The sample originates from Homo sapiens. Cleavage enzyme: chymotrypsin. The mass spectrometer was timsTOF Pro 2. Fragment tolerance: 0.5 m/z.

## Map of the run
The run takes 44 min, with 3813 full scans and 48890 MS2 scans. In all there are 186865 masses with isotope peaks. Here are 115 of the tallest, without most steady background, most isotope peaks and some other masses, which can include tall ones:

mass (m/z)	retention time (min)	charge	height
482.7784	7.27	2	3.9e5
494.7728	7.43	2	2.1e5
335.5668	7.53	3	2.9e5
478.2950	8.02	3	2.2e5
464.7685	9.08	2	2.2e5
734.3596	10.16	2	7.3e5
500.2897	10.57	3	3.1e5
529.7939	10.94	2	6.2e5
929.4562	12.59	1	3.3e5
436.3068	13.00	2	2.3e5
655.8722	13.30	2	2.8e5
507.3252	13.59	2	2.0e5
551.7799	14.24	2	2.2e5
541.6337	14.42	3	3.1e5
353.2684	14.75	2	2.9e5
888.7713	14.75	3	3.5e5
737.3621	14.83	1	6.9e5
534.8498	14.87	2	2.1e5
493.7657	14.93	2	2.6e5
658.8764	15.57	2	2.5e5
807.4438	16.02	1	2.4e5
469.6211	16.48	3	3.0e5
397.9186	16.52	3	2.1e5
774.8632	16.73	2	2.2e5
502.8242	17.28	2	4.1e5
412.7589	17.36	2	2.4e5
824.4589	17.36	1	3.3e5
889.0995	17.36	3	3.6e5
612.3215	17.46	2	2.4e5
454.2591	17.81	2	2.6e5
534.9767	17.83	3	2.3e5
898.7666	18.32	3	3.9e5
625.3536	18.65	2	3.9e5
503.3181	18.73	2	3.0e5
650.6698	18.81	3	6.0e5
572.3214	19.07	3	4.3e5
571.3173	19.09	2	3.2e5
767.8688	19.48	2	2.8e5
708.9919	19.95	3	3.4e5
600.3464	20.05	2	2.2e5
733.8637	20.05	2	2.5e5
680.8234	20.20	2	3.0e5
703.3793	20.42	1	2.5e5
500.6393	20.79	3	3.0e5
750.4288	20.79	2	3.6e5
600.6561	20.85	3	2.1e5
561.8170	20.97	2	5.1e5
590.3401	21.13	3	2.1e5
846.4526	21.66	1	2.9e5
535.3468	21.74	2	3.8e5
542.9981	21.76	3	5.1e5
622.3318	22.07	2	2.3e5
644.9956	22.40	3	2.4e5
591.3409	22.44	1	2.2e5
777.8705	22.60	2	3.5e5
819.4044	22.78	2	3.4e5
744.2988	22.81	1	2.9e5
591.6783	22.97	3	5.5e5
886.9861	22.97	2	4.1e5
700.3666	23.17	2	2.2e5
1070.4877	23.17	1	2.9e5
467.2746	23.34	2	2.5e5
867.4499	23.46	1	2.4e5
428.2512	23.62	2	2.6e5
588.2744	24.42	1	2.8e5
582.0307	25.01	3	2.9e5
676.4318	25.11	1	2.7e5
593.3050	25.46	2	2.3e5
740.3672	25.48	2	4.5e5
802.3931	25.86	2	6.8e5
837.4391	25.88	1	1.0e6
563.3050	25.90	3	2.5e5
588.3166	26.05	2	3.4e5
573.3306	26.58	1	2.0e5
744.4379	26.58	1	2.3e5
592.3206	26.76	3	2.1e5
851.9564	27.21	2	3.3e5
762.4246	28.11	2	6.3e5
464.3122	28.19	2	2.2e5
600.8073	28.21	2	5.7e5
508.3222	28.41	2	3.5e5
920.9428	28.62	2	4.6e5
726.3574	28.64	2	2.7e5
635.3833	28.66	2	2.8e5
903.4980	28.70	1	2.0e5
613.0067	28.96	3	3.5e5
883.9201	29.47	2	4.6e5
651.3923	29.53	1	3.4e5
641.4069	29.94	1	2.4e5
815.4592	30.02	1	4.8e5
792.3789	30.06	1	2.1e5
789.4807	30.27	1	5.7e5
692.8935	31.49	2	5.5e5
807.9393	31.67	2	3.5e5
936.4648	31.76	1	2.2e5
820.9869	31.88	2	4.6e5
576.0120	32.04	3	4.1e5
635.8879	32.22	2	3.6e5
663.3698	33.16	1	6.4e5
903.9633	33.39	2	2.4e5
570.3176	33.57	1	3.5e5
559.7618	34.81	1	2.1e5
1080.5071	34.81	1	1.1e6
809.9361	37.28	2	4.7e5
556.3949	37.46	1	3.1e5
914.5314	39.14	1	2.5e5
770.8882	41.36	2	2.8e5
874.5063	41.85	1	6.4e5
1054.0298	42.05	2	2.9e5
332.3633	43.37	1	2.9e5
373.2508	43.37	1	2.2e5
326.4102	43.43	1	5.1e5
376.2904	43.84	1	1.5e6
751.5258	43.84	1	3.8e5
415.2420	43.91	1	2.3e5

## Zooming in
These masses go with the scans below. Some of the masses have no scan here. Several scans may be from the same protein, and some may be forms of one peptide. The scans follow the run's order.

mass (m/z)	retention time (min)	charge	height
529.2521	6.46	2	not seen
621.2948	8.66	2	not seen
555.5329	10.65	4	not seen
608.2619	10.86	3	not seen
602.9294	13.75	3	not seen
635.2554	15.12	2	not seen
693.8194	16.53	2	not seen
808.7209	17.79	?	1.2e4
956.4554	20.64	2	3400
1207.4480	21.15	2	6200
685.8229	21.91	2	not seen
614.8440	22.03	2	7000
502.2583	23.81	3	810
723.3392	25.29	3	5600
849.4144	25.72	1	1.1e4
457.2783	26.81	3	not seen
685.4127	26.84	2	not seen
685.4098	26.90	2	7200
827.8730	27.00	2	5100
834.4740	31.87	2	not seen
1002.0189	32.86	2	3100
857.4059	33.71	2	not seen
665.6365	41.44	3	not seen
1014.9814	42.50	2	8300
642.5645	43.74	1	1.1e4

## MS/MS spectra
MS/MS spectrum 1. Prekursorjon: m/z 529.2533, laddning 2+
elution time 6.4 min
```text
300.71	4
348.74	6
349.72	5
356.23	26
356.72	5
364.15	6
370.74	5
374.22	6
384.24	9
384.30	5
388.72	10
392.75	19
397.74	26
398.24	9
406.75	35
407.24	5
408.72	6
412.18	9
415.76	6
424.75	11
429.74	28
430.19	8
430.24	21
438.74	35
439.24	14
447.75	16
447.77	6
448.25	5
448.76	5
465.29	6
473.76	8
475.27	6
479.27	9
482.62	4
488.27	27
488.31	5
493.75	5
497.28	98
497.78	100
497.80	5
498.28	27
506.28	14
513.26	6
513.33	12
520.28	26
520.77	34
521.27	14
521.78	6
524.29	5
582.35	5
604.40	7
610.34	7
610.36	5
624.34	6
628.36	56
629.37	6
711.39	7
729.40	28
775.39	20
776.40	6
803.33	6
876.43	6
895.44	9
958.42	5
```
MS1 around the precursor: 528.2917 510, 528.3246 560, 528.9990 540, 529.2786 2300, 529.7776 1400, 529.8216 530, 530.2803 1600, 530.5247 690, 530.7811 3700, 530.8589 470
Peak identities: a3 at 356.23, b3 at 384.24, y3-H2O at 412.18, y3 at 430.24, b7++ at 438.74, b4 at 513.33, precursor-H2O++ at 520.28, b5-H2O at 610.34, b5 at 628.36, b5 isotope at 629.37, b6 at 775.39, b6 isotope at 776.40, b7 at 876.43, y7 at 958.42
Top hit: VRKEDM(ox)TY - 98%
Source protein: Serine/arginine-rich splicing factor 1 (SRSF1, Q07955)

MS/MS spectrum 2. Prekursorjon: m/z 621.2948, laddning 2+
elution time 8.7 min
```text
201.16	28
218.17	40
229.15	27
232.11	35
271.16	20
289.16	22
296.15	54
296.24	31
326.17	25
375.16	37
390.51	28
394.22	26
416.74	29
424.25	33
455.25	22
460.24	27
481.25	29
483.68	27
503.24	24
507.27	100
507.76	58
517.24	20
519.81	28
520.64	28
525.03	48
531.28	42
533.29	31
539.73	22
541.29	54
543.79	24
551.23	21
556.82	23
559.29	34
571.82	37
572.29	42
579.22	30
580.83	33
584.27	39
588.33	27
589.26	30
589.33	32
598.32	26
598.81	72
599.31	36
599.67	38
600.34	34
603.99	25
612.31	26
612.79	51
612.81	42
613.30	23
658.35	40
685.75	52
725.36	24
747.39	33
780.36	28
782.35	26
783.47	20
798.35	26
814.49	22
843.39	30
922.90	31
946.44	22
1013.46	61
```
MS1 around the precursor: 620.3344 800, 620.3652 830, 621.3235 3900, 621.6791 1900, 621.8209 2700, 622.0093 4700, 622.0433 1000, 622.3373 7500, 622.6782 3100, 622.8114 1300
Peak identities: a2 at 201.16, b2 at 229.15, y2 at 296.15, y3 at 424.25, y8++ at 507.27, b5-H2O at 541.29, b5 at 559.29, y9++ at 571.82, y4 at 584.27, precursor-H2O++ at 612.31, b6 at 658.35, y6-H2O at 780.36, y6 at 798.35, b8 at 946.44, y8 at 1013.46
Top hit: VESKDVC(cam)KNY - 99%
Source protein: Albumin (ALB, P02768)

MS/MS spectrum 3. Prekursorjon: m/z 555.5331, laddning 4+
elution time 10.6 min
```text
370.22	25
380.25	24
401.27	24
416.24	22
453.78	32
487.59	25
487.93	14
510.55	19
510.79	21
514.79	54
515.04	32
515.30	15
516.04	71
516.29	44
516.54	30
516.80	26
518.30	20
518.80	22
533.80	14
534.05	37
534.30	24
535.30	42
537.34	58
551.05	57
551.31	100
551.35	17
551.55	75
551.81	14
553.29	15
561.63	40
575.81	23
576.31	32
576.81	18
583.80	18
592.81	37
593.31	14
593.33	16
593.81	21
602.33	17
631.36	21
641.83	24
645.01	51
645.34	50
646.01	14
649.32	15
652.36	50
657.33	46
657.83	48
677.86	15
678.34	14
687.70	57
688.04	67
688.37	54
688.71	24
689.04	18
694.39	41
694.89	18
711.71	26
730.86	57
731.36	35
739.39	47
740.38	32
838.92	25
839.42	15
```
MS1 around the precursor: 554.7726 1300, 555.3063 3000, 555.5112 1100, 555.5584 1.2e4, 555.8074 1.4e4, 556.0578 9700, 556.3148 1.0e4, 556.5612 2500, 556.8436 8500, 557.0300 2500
Peak identities: b7++ at 380.25, b4 at 416.24, b8++ at 453.78, b9++ at 518.30, y9++ at 535.30, y4 at 537.34, precursor-H2O++++ at 551.31, b10++ at 575.81, y10++ at 592.81, b6 at 631.36, y5 at 652.36, y11++ at 657.33, y12++ at 730.86, y6 at 739.39
Top hit: SAKEKSKFEDMAKSDKARY - 90%
Source protein: High mobility group protein B2 (HMGB2, P26583)

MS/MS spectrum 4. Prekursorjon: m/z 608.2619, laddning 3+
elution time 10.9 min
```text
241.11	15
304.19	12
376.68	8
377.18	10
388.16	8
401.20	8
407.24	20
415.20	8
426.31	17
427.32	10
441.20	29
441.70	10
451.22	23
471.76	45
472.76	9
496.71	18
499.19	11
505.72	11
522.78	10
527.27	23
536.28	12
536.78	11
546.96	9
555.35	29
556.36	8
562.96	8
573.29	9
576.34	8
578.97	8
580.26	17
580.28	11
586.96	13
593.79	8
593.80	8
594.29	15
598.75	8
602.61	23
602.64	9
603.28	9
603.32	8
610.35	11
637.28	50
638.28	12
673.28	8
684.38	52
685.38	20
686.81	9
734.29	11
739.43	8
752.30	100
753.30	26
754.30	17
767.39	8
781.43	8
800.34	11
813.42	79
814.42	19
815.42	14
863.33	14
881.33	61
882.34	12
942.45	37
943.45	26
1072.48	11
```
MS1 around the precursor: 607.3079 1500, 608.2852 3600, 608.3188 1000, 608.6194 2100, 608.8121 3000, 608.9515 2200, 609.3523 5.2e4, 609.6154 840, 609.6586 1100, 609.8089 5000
Peak identities: y2 at 304.19, y6++ at 376.68, b7++ at 407.24, b4 at 426.31, y7++ at 441.20, y3 at 451.22, b8++ at 471.76, y8++ at 505.72, b9-H2O++ or a5 at 527.27, b9++ at 536.28, b5 at 555.35, b5 isotope at 556.36, y4 at 580.26, b10++ at 593.80, precursor-H2O+++ at 602.61, y5 at 637.28, y5 isotope at 638.28, b6 at 684.38, b6 isotope at 685.38, b12++ at 686.81, y6-H2O at 734.29, y6 at 752.30, y6 isotope at 753.30, b7 at 813.42, b7 isotope at 814.42, y7 at 881.33, y7 isotope at 882.34, b8 at 942.45, b8 isotope at 943.45
Top hit: IRGVEEEEEDGEM(ox)RE - 99%
Source protein: Small nuclear ribonucleoprotein F (SNRPF, P62306)

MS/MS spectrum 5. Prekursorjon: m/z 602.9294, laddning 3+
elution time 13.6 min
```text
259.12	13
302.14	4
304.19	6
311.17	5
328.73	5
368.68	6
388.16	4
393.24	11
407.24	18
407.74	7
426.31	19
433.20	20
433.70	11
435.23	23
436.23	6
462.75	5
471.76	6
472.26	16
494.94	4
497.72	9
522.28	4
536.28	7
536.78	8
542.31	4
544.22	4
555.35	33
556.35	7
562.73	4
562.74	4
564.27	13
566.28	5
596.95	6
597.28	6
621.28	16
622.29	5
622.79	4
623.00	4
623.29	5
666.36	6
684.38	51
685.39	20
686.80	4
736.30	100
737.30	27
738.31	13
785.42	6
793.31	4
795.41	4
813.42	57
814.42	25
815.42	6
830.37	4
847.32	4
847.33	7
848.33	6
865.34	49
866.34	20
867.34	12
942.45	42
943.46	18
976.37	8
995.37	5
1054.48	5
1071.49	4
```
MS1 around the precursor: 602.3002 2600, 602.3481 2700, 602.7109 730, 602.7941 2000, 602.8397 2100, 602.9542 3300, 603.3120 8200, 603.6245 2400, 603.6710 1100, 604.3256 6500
Against scan 4, this peptide measures about 16.00 Da lighter. Recurring here: scan 4's b6, b7, b7++, b8, b8++, b9++, b12++ and y2. Shifted by that mass, divided by the ion's charge: that scan's y3 to 435.23, y4 to 564.27, y5 to 621.28, y6 to 736.30, y6++ to 368.68.
Peak identities: y2 at 304.19, y5++ at 311.17, y6++ at 368.68, b7++ at 407.24, b4 at 426.31, y7++ at 433.20, y3 at 435.23, y3 isotope at 436.23, b8++ at 471.76, y8++ at 497.72, b9++ at 536.28, b5 at 555.35, b5 isotope at 556.35, y4 at 564.27, y5 at 621.28, b6-H2O at 666.36, b6 at 684.38, b6 isotope at 685.39, b12++ at 686.80, y6 at 736.30, y6 isotope at 737.30, b7-H2O at 795.41, b7 at 813.42, b7 isotope at 814.42, b14++ at 830.37, y7 at 865.34, y7 isotope at 866.34, b8 at 942.45, b8 isotope at 943.46, y8-H2O at 976.37, b9-NH3 at 1054.48, b9 at 1071.49
Top hit: IRGVEEEEEDGEMRE - 99%
Source protein: Small nuclear ribonucleoprotein F (SNRPF, P62306)

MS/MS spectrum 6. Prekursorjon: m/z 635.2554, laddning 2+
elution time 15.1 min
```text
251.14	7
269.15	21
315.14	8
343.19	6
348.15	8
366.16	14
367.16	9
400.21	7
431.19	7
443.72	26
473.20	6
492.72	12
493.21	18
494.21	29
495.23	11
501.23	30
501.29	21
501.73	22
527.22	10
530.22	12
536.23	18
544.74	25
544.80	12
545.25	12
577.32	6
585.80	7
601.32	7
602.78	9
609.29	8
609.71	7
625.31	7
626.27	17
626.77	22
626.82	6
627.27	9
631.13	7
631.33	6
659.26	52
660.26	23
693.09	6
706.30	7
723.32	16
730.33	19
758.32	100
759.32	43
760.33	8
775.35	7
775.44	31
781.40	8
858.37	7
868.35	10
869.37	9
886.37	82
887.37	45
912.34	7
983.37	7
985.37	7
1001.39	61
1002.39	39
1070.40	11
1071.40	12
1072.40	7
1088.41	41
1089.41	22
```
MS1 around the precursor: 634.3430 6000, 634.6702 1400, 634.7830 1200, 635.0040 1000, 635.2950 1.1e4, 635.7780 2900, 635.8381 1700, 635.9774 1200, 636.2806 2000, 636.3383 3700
Peak identities: y2 at 269.15, y3-H2O at 366.16, b8++ at 443.72, b4 at 473.20, y4-H2O at 494.21, y4-H2O isotope at 495.23, b9++ at 501.23, b5 at 530.22, b10++ at 544.74, precursor-H2O++ at 626.27, a6 at 631.33, b6 at 659.26, b6 isotope at 660.26, y6-NH3 at 723.32, a7 at 730.33, b7 at 758.32, b7 isotope at 759.32, a8 at 858.37, b8-H2O at 868.35, b8 at 886.37, b8 isotope at 887.37, b9-H2O at 983.37, b9 at 1001.39, b9 isotope at 1002.39, b10-H2O at 1070.40, b10-NH3 at 1071.40, b10-NH3 isotope at 1072.40, b10 at 1088.41, b10 isotope at 1089.41
Top hit: DYGHGEVQDSY - 99%
Source protein: KH domain-containing, RNA-binding, signal transduction-associated protein 1 (KHDRBS1, Q07666)

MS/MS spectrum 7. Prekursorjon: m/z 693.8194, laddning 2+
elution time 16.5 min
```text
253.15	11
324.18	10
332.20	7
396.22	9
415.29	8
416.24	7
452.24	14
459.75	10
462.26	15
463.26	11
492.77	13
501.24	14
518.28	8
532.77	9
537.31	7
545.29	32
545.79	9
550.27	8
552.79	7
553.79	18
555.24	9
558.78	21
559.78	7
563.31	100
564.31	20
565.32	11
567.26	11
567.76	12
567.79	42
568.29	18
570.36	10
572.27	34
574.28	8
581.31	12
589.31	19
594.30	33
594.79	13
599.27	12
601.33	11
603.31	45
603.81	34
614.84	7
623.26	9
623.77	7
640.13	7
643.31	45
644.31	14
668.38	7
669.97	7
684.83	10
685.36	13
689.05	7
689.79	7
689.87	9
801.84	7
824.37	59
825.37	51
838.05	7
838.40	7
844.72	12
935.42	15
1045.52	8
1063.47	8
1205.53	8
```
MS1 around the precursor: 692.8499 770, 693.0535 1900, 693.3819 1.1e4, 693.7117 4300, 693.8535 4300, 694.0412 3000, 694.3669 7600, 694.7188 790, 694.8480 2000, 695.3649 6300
Peak identities: y2 at 253.15, y3 at 324.18, y4 at 452.24, b4 at 462.26, b5-H2O at 545.29, b5 at 563.31, b5 isotope at 564.31, b10++ at 567.79, y5-H2O at 581.31, y5 at 599.27, b11++ at 603.31, b6-NH3 at 643.31, b6-NH3 isotope at 644.31, precursor-H2O++ at 684.83, y7 at 824.37, b8 at 935.42, b9-H2O at 1045.52, b9 at 1063.47, b11 at 1205.53
Top hit: GKEFTPQM(ox)QAAY - 99%
Source protein: Hemoglobin subunit delta (HBD, P02042) (or a close relative)

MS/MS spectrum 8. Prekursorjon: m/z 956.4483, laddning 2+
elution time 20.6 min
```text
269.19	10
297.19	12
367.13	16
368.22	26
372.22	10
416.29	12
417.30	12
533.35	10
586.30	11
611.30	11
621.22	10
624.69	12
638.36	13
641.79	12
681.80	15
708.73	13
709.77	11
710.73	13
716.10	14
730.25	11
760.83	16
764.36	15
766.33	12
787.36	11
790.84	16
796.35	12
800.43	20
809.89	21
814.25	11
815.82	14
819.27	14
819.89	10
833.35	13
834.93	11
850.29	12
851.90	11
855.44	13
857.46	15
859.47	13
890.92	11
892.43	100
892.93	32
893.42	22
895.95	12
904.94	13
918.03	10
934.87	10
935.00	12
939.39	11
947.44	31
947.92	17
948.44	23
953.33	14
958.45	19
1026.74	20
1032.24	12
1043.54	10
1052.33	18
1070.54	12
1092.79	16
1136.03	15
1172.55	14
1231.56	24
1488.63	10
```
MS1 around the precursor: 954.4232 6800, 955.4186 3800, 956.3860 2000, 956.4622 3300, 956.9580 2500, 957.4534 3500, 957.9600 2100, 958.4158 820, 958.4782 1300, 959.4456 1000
Peak identities: a4 at 269.19, b4 at 297.19, b5 at 368.22, y3 at 416.29, b8 at 611.30, y11++ at 716.10, y6 at 800.43, y7 at 857.46, y16++ at 892.43, precursor-H2O++ at 947.44, y8 at 1043.54, y9 at 1172.55
Top hit: GAPAAGGEEEWGQQQRQL - 99%
Source protein: Protein HEXIM1 (HEXIM1, O94992)

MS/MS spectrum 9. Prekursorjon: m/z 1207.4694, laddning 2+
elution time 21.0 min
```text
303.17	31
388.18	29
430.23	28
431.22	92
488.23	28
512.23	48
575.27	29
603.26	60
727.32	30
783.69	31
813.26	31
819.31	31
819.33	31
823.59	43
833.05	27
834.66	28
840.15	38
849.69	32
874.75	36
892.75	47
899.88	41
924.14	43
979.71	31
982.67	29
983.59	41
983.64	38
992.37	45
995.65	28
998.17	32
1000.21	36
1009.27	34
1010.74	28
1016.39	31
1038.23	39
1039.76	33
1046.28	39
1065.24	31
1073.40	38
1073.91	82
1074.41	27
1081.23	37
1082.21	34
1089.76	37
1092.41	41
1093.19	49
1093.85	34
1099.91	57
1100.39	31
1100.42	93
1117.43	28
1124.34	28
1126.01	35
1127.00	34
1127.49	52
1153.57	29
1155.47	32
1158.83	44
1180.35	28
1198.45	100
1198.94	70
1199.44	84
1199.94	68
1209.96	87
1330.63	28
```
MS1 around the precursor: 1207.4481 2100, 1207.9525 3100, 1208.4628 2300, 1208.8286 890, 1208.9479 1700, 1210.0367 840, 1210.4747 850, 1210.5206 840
Peak identities: b3 at 303.17, b4 at 431.22, b5 at 488.23, y4 at 512.23, a6 at 575.27, b6 at 603.26, b8 at 819.33, b9 at 982.67, y17++ at 992.37, y19++ at 1099.91, a10 or b20++ at 1117.43, precursor-H2O++ at 1198.45
Top hit: SQSQGDSEYYDYGHGEVQDSY - 99%
Source protein: KH domain-containing, RNA-binding, signal transduction-associated protein 1 (KHDRBS1, Q07666)

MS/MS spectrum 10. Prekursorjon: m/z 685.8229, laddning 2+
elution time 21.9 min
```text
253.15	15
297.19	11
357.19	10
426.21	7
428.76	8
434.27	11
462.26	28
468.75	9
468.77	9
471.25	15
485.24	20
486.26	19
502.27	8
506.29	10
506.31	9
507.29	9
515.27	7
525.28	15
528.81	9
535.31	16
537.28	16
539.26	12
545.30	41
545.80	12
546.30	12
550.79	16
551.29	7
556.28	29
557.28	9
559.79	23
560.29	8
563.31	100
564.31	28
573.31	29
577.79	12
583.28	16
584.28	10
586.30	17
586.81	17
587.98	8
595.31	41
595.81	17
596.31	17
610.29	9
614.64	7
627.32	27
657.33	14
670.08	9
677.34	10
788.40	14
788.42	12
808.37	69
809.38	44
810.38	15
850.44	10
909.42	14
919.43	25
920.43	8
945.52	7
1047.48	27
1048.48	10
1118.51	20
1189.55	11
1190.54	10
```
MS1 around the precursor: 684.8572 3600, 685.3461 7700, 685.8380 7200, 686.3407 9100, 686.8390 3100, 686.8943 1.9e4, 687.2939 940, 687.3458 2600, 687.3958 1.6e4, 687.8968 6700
Relative to scan 7, this peptide measures about 15.99 Da lighter. Shared peaks include that scan's b4, b5 and y2. Shifted by that mass, divided by the ion's charge: that scan's b8 to 919.43, b9 to 1047.48, b11 to 1189.55, b11++ to 595.31, y5 to 583.28.
Peak identities: y2 at 253.15, b3-H2O at 297.19, a4 or y4-H2O at 434.27, b4 at 462.26, b9-H2O++ at 515.27, a5 at 535.31, b5-H2O at 545.30, b5 at 563.31, b5 isotope at 564.31, y5 at 583.28, b11++ at 595.31, y11++ at 657.33, b7 at 788.40, y7 at 808.37, y7 isotope at 809.38, y8 at 909.42, b8 at 919.43, b8 isotope at 920.43, b9 at 1047.48, b9 isotope at 1048.48, b10 at 1118.51, b11 at 1189.55, b11 isotope at 1190.54
Top hit: GKEFTPQMQAAY - 99%
Source protein: Hemoglobin subunit delta (HBD, P02042) (or a close relative)

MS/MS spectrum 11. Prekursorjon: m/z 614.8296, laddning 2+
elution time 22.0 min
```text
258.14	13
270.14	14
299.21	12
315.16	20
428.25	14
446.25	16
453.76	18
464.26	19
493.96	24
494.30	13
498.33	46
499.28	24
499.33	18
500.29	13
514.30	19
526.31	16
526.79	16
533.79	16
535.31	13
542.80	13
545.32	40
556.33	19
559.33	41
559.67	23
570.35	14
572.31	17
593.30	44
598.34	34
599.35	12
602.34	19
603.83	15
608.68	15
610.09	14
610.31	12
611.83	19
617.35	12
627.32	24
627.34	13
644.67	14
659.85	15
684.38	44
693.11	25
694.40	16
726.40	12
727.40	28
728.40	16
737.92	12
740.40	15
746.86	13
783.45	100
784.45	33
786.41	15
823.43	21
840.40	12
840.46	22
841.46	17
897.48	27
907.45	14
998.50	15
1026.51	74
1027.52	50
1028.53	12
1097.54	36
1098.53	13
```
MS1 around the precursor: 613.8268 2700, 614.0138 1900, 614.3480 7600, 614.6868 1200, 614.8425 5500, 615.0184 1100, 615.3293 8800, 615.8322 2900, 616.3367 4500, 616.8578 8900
Peak identities: y5-H2O at 428.25, y5 at 446.25, b5 at 498.33, y6 at 545.32, b7 at 684.38, b8 at 783.45, b8 isotope at 784.45, b9-NH3 at 823.43, b9 at 840.46, b10 at 897.48, b11 at 1026.51, b11 isotope at 1027.52, b12 at 1097.54, b12 isotope at 1098.53
Top hit: GKVNVDAVGGEAL - 99%
Source protein: Hemoglobin subunit delta (HBD, P02042) (or a close relative)

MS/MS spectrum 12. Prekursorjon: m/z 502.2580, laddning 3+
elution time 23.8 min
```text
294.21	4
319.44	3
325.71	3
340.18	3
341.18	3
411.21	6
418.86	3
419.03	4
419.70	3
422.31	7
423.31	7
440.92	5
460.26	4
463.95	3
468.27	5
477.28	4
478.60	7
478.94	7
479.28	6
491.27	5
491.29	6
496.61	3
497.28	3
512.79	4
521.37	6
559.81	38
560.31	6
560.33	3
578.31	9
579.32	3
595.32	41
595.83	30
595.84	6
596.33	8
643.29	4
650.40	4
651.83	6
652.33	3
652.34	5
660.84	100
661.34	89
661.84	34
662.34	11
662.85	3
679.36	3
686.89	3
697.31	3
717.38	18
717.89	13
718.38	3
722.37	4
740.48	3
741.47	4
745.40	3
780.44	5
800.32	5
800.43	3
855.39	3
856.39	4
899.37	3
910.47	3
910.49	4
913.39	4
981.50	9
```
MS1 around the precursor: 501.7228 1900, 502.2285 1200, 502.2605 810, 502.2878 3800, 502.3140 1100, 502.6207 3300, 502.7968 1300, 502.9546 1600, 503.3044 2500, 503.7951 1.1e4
Peak identities: y2 at 294.21, y3 at 422.31, y4 at 521.37, y9++ at 559.81, b6 or y10++ at 595.32, y5 at 650.40, y11++ at 660.84, y12++ at 717.38, b8 at 855.39, y7 at 910.49, y8 at 981.50
Top hit: ALMAHAMEEVKKF - 99%
Source protein: KH domain-containing, RNA-binding, signal transduction-associated protein 1 (KHDRBS1, Q07666)

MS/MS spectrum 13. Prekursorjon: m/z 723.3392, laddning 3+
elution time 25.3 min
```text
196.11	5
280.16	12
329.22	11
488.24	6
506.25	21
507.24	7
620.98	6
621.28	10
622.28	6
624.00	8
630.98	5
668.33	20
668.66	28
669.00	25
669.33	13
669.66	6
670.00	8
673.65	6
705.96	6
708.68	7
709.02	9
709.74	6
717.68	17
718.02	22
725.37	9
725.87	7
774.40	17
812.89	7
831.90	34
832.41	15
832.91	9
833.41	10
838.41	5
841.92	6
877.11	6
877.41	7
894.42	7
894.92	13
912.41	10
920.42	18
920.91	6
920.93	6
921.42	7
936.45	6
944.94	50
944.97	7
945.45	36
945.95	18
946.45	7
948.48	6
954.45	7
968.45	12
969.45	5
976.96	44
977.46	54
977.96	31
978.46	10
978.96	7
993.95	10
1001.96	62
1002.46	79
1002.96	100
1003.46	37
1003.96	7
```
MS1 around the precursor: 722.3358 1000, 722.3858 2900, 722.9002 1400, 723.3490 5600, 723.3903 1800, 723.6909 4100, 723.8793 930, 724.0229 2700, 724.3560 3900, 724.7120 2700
Peak identities: y2 at 280.16, b3 at 329.22, y4-H2O at 488.24, y4 at 506.25, y4 isotope at 507.24, y5 at 621.28, b17+++ at 668.66, precursor-H2O+++ at 717.68, b13++ at 774.40, b14++ at 831.90, y14++ at 877.11, y15++ at 920.42, b16++ at 944.94, y16++ at 977.46, b17++ at 1002.46
Top hit: SQLSELHC(cam)DKLHVDPENF - 90%
Source protein: Hemoglobin subunit delta (HBD, P02042) (or a close relative)

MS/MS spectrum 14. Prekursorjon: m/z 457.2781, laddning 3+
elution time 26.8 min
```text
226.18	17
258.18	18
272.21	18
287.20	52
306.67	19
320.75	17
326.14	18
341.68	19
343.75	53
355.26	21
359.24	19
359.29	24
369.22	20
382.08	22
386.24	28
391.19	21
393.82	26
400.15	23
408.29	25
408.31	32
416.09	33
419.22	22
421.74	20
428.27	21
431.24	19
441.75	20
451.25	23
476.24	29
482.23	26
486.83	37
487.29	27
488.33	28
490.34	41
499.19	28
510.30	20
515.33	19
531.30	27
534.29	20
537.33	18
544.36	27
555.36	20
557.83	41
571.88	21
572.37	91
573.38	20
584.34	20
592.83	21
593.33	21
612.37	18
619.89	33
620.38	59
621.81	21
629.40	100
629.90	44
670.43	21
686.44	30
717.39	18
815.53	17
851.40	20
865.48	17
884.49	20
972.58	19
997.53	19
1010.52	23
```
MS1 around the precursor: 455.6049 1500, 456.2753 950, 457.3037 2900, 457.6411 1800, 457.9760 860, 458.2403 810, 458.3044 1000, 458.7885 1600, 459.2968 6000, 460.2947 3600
Peak identities: y6++ at 343.75, y3 at 359.29, b8++ at 391.19, b5-NH3 at 482.23, y9++ at 486.83, y4 at 490.34, b5 at 499.19, y11++ at 571.88, b12++ at 619.89, y6 at 686.44, y9 at 972.58
Top hit: LNGLTGKPVMVKL - 99%
Source protein: Small nuclear ribonucleoprotein F (SNRPF, P62306)

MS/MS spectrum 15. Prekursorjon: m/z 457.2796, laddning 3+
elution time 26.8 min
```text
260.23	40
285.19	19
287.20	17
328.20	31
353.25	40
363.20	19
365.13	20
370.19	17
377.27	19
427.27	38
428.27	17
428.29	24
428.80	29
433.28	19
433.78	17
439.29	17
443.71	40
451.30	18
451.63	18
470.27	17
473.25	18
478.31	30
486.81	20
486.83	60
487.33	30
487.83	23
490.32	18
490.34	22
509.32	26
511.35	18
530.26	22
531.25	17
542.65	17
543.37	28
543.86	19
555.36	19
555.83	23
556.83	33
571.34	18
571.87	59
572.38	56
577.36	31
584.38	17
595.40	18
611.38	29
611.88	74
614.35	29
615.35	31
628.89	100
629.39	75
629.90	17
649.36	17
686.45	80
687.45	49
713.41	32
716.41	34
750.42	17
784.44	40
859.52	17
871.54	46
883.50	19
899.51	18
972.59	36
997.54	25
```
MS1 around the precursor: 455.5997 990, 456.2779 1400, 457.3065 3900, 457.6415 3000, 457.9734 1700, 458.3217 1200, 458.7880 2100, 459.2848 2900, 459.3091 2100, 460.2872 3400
The same precursor as scan 14 and at about the same time. Recurring here: scan 14's y4, y6, y9, y9++ and y11++.
Peak identities: y2 at 260.23, b3 at 285.19, precursor-H2O+++ at 451.30, y4-NH3 at 473.25, y9++ at 486.83, y4 at 490.34, y10++ at 543.37, b11++ at 555.83, y5-H2O at 571.34, y11++ at 571.87, y12++ at 628.89, y6 at 686.45, y8 at 871.54, y9 at 972.59
Top hit: LNGLTGKPVMVKL - 99%
Source protein: Small nuclear ribonucleoprotein F (SNRPF, P62306)

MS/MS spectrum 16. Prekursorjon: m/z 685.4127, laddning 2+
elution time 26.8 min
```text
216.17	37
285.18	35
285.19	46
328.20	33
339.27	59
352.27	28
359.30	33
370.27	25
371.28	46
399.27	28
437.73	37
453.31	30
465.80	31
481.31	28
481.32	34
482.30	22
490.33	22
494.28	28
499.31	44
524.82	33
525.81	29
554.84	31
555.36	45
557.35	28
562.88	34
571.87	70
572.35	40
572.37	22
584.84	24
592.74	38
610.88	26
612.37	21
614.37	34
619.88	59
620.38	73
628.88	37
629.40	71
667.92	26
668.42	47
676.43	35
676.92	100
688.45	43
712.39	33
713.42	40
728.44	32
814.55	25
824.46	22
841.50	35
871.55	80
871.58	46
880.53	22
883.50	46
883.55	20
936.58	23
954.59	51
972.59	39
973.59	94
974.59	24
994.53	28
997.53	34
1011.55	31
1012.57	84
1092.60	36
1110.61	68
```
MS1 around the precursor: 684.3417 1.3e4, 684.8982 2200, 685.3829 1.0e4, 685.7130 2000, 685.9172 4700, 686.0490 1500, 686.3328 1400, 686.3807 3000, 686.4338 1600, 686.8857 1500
Same neutral mass as scan 14, in a different charge state and at about the same time. The peaks in common include that scan's b5, y3, y4, y9 and y11++.
Peak identities: b3 at 285.19, y3 at 359.30, a4 at 370.27, b5-H2O at 481.32, y4 at 490.33, b5 at 499.31, y11++ at 571.87, y12++ at 628.88, precursor-H2O++ at 676.43, y7 at 814.55, y8 at 871.55, b9 at 880.53, y9 at 972.59, b10-NH3 at 994.53, b10 at 1011.55, b11-H2O at 1092.60, b11 at 1110.61
Top hit: LNGLTGKPVMVKL - 99%
Source protein: Small nuclear ribonucleoprotein F (SNRPF, P62306)

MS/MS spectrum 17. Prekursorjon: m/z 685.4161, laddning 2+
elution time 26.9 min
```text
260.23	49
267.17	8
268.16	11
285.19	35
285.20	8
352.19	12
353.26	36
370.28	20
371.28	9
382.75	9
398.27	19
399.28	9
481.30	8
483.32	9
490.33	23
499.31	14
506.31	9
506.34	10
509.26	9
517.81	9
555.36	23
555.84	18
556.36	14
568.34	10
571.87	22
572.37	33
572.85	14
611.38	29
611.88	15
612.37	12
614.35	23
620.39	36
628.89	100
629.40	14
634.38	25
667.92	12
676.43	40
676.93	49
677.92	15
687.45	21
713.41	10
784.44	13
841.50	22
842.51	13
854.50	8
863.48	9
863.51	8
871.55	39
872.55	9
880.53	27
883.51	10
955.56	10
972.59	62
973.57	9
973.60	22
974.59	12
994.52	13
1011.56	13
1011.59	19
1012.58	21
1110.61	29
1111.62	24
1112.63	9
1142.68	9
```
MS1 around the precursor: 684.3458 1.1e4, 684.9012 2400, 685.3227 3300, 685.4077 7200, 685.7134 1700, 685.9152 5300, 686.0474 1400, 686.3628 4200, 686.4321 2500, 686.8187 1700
Same neutral mass as scan 15, at another charge and at about the same time. Recurring here: that scan's b3, y2, y4, y8, y9, y11++ and y12++.
Peak identities: y2 at 260.23, b3-H2O at 267.17, b3-NH3 at 268.16, b3 at 285.19, a4 at 370.28, b4 at 398.27, b5-H2O at 481.30, y4 at 490.33, b5 at 499.31, y11++ at 571.87, y12++ at 628.89, precursor-H2O++ at 676.43, y8-NH3 at 854.50, b9-NH3 at 863.48, y8 at 871.55, y8 isotope at 872.55, b9 at 880.53, y9-NH3 at 955.56, y9 at 972.59, y9 isotope at 973.57, b10-NH3 at 994.52, b10 at 1011.59, b11 at 1110.61, b11 isotope at 1111.62, y11 at 1142.68
Top hit: LNGLTGKPVMVKL - 99%
Source protein: Small nuclear ribonucleoprotein F (SNRPF, P62306)

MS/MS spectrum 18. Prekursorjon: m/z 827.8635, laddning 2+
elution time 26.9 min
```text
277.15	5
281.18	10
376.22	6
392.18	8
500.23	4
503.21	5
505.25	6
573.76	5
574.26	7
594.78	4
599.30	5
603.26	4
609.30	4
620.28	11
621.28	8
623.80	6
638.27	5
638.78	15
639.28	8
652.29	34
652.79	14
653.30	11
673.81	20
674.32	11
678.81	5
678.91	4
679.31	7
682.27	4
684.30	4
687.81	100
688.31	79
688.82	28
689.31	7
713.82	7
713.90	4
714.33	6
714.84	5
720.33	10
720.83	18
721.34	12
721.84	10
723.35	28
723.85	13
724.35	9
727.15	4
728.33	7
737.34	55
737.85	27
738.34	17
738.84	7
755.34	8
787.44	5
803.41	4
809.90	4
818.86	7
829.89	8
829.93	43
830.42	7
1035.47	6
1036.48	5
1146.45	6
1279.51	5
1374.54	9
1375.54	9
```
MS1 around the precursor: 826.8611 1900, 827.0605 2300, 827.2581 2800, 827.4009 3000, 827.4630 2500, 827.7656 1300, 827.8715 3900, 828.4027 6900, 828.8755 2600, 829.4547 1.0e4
Peak identities: y2 at 281.18, b3 at 376.22, b4 at 505.25, b5 at 620.28, b11++ at 652.29, b12++ at 687.81, y12++ at 713.82, b13++ at 737.34, precursor-H2O++ at 818.86, y9 at 1035.47, y9 isotope at 1036.48, y11 at 1279.51, b12 at 1374.54, b12 isotope at 1375.54
Top hit: VEFEDPRDAEDAVY - 99%
Source protein: Serine/arginine-rich splicing factor 1 (SRSF1, Q07955)

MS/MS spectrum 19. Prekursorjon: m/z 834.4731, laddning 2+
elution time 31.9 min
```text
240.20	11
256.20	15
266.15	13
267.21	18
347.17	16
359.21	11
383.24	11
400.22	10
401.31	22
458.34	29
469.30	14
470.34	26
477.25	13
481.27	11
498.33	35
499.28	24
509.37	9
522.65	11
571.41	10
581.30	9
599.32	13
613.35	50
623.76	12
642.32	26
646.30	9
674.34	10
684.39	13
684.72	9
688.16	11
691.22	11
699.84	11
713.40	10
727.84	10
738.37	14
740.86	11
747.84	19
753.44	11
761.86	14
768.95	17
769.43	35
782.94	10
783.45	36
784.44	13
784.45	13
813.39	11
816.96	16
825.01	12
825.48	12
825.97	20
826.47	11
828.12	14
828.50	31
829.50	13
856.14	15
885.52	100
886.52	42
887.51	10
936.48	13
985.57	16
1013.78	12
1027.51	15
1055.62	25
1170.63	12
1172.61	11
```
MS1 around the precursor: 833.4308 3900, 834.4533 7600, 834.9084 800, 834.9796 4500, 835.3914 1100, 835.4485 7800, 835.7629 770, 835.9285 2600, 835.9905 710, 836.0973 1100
Relative to scan 11, this peptide measures about 439.29 Da heavier. Recurring here: scan 11's b5, b7 and b8. Moved by the same mass: that scan's y5 to 885.52 (y9 here).
Peak identities: b3-H2O at 267.21, y3-H2O at 383.24, y3 at 401.31, y4 at 458.34, a5 at 470.34, b5-NH3 at 481.27, b5 at 498.33, y5 at 571.41, b6 at 613.35, y6 at 642.32, b7 at 684.39, y7-H2O at 753.44, b8 at 783.45, b8 isotope at 784.44, precursor-H2O++ at 825.48, y8 at 828.50, y8 isotope at 829.50, y9 at 885.52, y9 isotope at 886.52, y11 at 1055.62, y12 at 1170.63
Top hit: GKVNVDAVGGEALGRLL - 99%
Source protein: Hemoglobin subunit delta (HBD, P02042) (or a close relative)

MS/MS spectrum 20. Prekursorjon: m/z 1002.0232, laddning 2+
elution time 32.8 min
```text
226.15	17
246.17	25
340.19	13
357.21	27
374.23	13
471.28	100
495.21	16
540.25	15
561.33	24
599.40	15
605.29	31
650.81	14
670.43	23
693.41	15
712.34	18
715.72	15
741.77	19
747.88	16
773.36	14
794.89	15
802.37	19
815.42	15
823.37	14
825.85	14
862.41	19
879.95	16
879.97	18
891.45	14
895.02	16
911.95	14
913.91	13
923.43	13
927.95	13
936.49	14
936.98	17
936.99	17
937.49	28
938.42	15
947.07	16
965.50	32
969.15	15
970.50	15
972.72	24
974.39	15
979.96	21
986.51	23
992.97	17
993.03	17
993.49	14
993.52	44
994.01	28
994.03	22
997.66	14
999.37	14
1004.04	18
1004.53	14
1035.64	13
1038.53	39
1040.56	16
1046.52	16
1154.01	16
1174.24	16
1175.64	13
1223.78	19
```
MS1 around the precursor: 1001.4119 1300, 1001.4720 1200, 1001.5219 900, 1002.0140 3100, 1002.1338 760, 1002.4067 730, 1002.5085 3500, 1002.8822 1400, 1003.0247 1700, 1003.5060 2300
Peak identities: y2 at 246.17, y3-NH3 at 357.21, y3 at 374.23, y4 at 471.28, b5 at 561.33, y6-NH3 at 712.34, a8 at 937.49, b8 at 965.50, precursor-H2O++ at 993.52, y9 at 1038.53, b10 at 1175.64
Top hit: AKVFDEFKPLVEEPQNL - 90%
Source protein: Albumin (ALB, P02768)

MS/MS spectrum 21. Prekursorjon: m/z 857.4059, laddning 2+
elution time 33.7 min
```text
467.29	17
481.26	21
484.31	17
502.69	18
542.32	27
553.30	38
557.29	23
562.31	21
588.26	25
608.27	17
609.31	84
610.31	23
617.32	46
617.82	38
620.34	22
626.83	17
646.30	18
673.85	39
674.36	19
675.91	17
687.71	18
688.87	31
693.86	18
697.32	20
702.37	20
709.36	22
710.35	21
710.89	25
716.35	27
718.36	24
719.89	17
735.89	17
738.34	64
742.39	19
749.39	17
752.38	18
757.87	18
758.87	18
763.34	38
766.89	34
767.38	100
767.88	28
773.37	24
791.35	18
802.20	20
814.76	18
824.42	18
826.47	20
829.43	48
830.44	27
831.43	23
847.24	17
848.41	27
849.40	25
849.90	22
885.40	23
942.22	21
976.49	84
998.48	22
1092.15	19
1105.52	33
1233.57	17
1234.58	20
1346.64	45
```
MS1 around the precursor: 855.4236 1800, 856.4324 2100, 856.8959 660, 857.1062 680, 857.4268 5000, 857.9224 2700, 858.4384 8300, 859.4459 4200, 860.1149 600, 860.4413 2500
Peak identities: b4-NH3 at 467.29, y4 at 481.26, b4 at 484.31, b9++ at 553.30, y5 at 609.31, y5 isotope at 610.31, b10++ at 617.32, b11++ at 673.85, b6 at 716.35, y6 at 738.34, b13++ at 766.89, b7 at 829.43, b7 isotope at 830.44, precursor-H2O++ at 848.41, y7 at 885.40, b8 at 976.49, y8 at 998.48, b9 at 1105.52, b10 at 1233.57, b11 at 1346.64
Top hit: IKQNCELFEQLGEY - 99%
Source protein: Albumin (ALB, P02768)

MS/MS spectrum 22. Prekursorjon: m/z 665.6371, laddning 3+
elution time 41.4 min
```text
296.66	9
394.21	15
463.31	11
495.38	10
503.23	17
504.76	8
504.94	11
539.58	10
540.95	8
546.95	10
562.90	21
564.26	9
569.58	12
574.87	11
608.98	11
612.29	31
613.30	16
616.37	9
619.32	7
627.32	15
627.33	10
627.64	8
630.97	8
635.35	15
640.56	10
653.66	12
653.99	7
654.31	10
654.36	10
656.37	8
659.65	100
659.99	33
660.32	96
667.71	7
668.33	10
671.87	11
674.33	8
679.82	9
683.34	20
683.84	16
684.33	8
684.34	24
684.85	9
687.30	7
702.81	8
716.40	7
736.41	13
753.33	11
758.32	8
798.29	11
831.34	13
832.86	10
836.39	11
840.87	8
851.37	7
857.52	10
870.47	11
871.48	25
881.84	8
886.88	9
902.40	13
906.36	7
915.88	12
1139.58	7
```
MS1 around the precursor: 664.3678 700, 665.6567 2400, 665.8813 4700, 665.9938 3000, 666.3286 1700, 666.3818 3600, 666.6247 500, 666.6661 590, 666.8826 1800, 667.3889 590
Peak identities: nothing assigned
Top hit: no reliable match

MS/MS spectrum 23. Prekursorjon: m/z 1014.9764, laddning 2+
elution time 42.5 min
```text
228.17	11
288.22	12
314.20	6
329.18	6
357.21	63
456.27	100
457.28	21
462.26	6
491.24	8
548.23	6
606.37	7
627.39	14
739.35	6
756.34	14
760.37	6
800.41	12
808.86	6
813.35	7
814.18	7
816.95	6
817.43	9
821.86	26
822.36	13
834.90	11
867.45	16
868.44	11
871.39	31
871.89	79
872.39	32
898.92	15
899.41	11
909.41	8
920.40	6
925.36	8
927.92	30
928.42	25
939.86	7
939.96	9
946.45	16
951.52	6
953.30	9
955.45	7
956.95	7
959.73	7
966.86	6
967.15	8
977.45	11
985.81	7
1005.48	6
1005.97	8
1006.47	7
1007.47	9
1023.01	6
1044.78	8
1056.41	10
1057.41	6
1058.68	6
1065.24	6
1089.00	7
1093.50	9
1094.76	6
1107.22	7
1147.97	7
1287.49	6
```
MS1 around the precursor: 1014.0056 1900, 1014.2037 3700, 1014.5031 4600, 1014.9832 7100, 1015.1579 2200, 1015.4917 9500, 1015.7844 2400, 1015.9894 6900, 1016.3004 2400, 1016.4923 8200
Peak identities: b2 at 228.17, y3 at 288.22, a3 at 329.18, b3 at 357.21, b4 at 456.27, b4 isotope at 457.28, b7-NH3 at 800.41, b7 at 817.43, b8-H2O at 928.42, b8 at 946.45, precursor-H2O++ at 1005.97, b9 at 1093.50
Top hit: NLEVPTYEFTSDDMVIVG - 90%
Source protein: Putative cytochrome b-c1 complex subunit Rieske-like protein 1 (UQCRFS1P1, P0C7P4) (or a close relative)

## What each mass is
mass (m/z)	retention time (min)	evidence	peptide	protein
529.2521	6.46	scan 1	VRKEDM(ox)TY	SRSF1
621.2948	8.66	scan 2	VESKDVC(cam)KNY	ALB
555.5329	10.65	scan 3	SAKEKSKFEDMAKSDKARY	HMGB2
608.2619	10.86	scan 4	IRGVEEEEEDGEM(ox)RE	SNRPF
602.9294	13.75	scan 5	IRGVEEEEEDGEMRE	SNRPF
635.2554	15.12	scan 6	DYGHGEVQDSY	KHDRBS1
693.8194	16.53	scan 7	GKEFTPQM(ox)QAAY	HBD (or a close relative)
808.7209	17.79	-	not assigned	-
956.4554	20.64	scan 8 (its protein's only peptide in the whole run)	GAPAAGGEEEWGQQQRQL	HEXIM1 (rests on one peptide)
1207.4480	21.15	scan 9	SQSQGDSEYYDYGHGEVQDSY	KHDRBS1
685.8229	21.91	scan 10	GKEFTPQMQAAY	HBD (or a close relative)
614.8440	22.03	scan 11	GKVNVDAVGGEAL	HBD (or a close relative)
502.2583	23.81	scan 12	ALMAHAMEEVKKF	KHDRBS1
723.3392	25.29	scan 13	SQLSELHC(cam)DKLHVDPENF	HBD (or a close relative)
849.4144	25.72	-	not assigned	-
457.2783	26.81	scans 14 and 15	LNGLTGKPVMVKL	SNRPF
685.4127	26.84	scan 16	LNGLTGKPVMVKL	SNRPF
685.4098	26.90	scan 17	LNGLTGKPVMVKL	SNRPF
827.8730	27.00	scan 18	VEFEDPRDAEDAVY	SRSF1
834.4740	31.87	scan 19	GKVNVDAVGGEALGRLL	HBD (or a close relative)
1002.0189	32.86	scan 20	AKVFDEFKPLVEEPQNL	ALB
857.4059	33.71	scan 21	IKQNCELFEQLGEY	ALB
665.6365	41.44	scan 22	not assigned	-
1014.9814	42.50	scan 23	NLEVPTYEFTSDDMVIVG	UQCRFS1P1 (or a close relative)
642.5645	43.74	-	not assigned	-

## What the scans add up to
- Scans 1 and 18: 2 peptides of Serine/arginine-rich splicing factor 1 (SRSF1, Q07955). These scans cover residues 59-72 and 163-170 of its 248 residues.
- Scans 2, 20 and 21: 3 peptides of Albumin (ALB, P02768). These scans cover residues 334-343 and 395-425 of its 609 residues.
- Scans 4, 5, 14, 15, 16 and 17: 2 peptides of Small nuclear ribonucleoprotein F (SNRPF, P62306). These scans cover residues 11-23 and 72-86 of its 86 residues.
- Scans 6, 9 and 12: 3 peptides of KH domain-containing, RNA-binding, signal transduction-associated protein 1 (KHDRBS1, Q07666). These scans cover residues 242-254 and 388-408 of its 443 residues.
- Scans 7, 10, 11, 13 and 19: 4 peptides of Hemoglobin subunit delta (HBD, P02042). These scans cover residues 17-33, 87-104 and 120-131 of its 147 residues.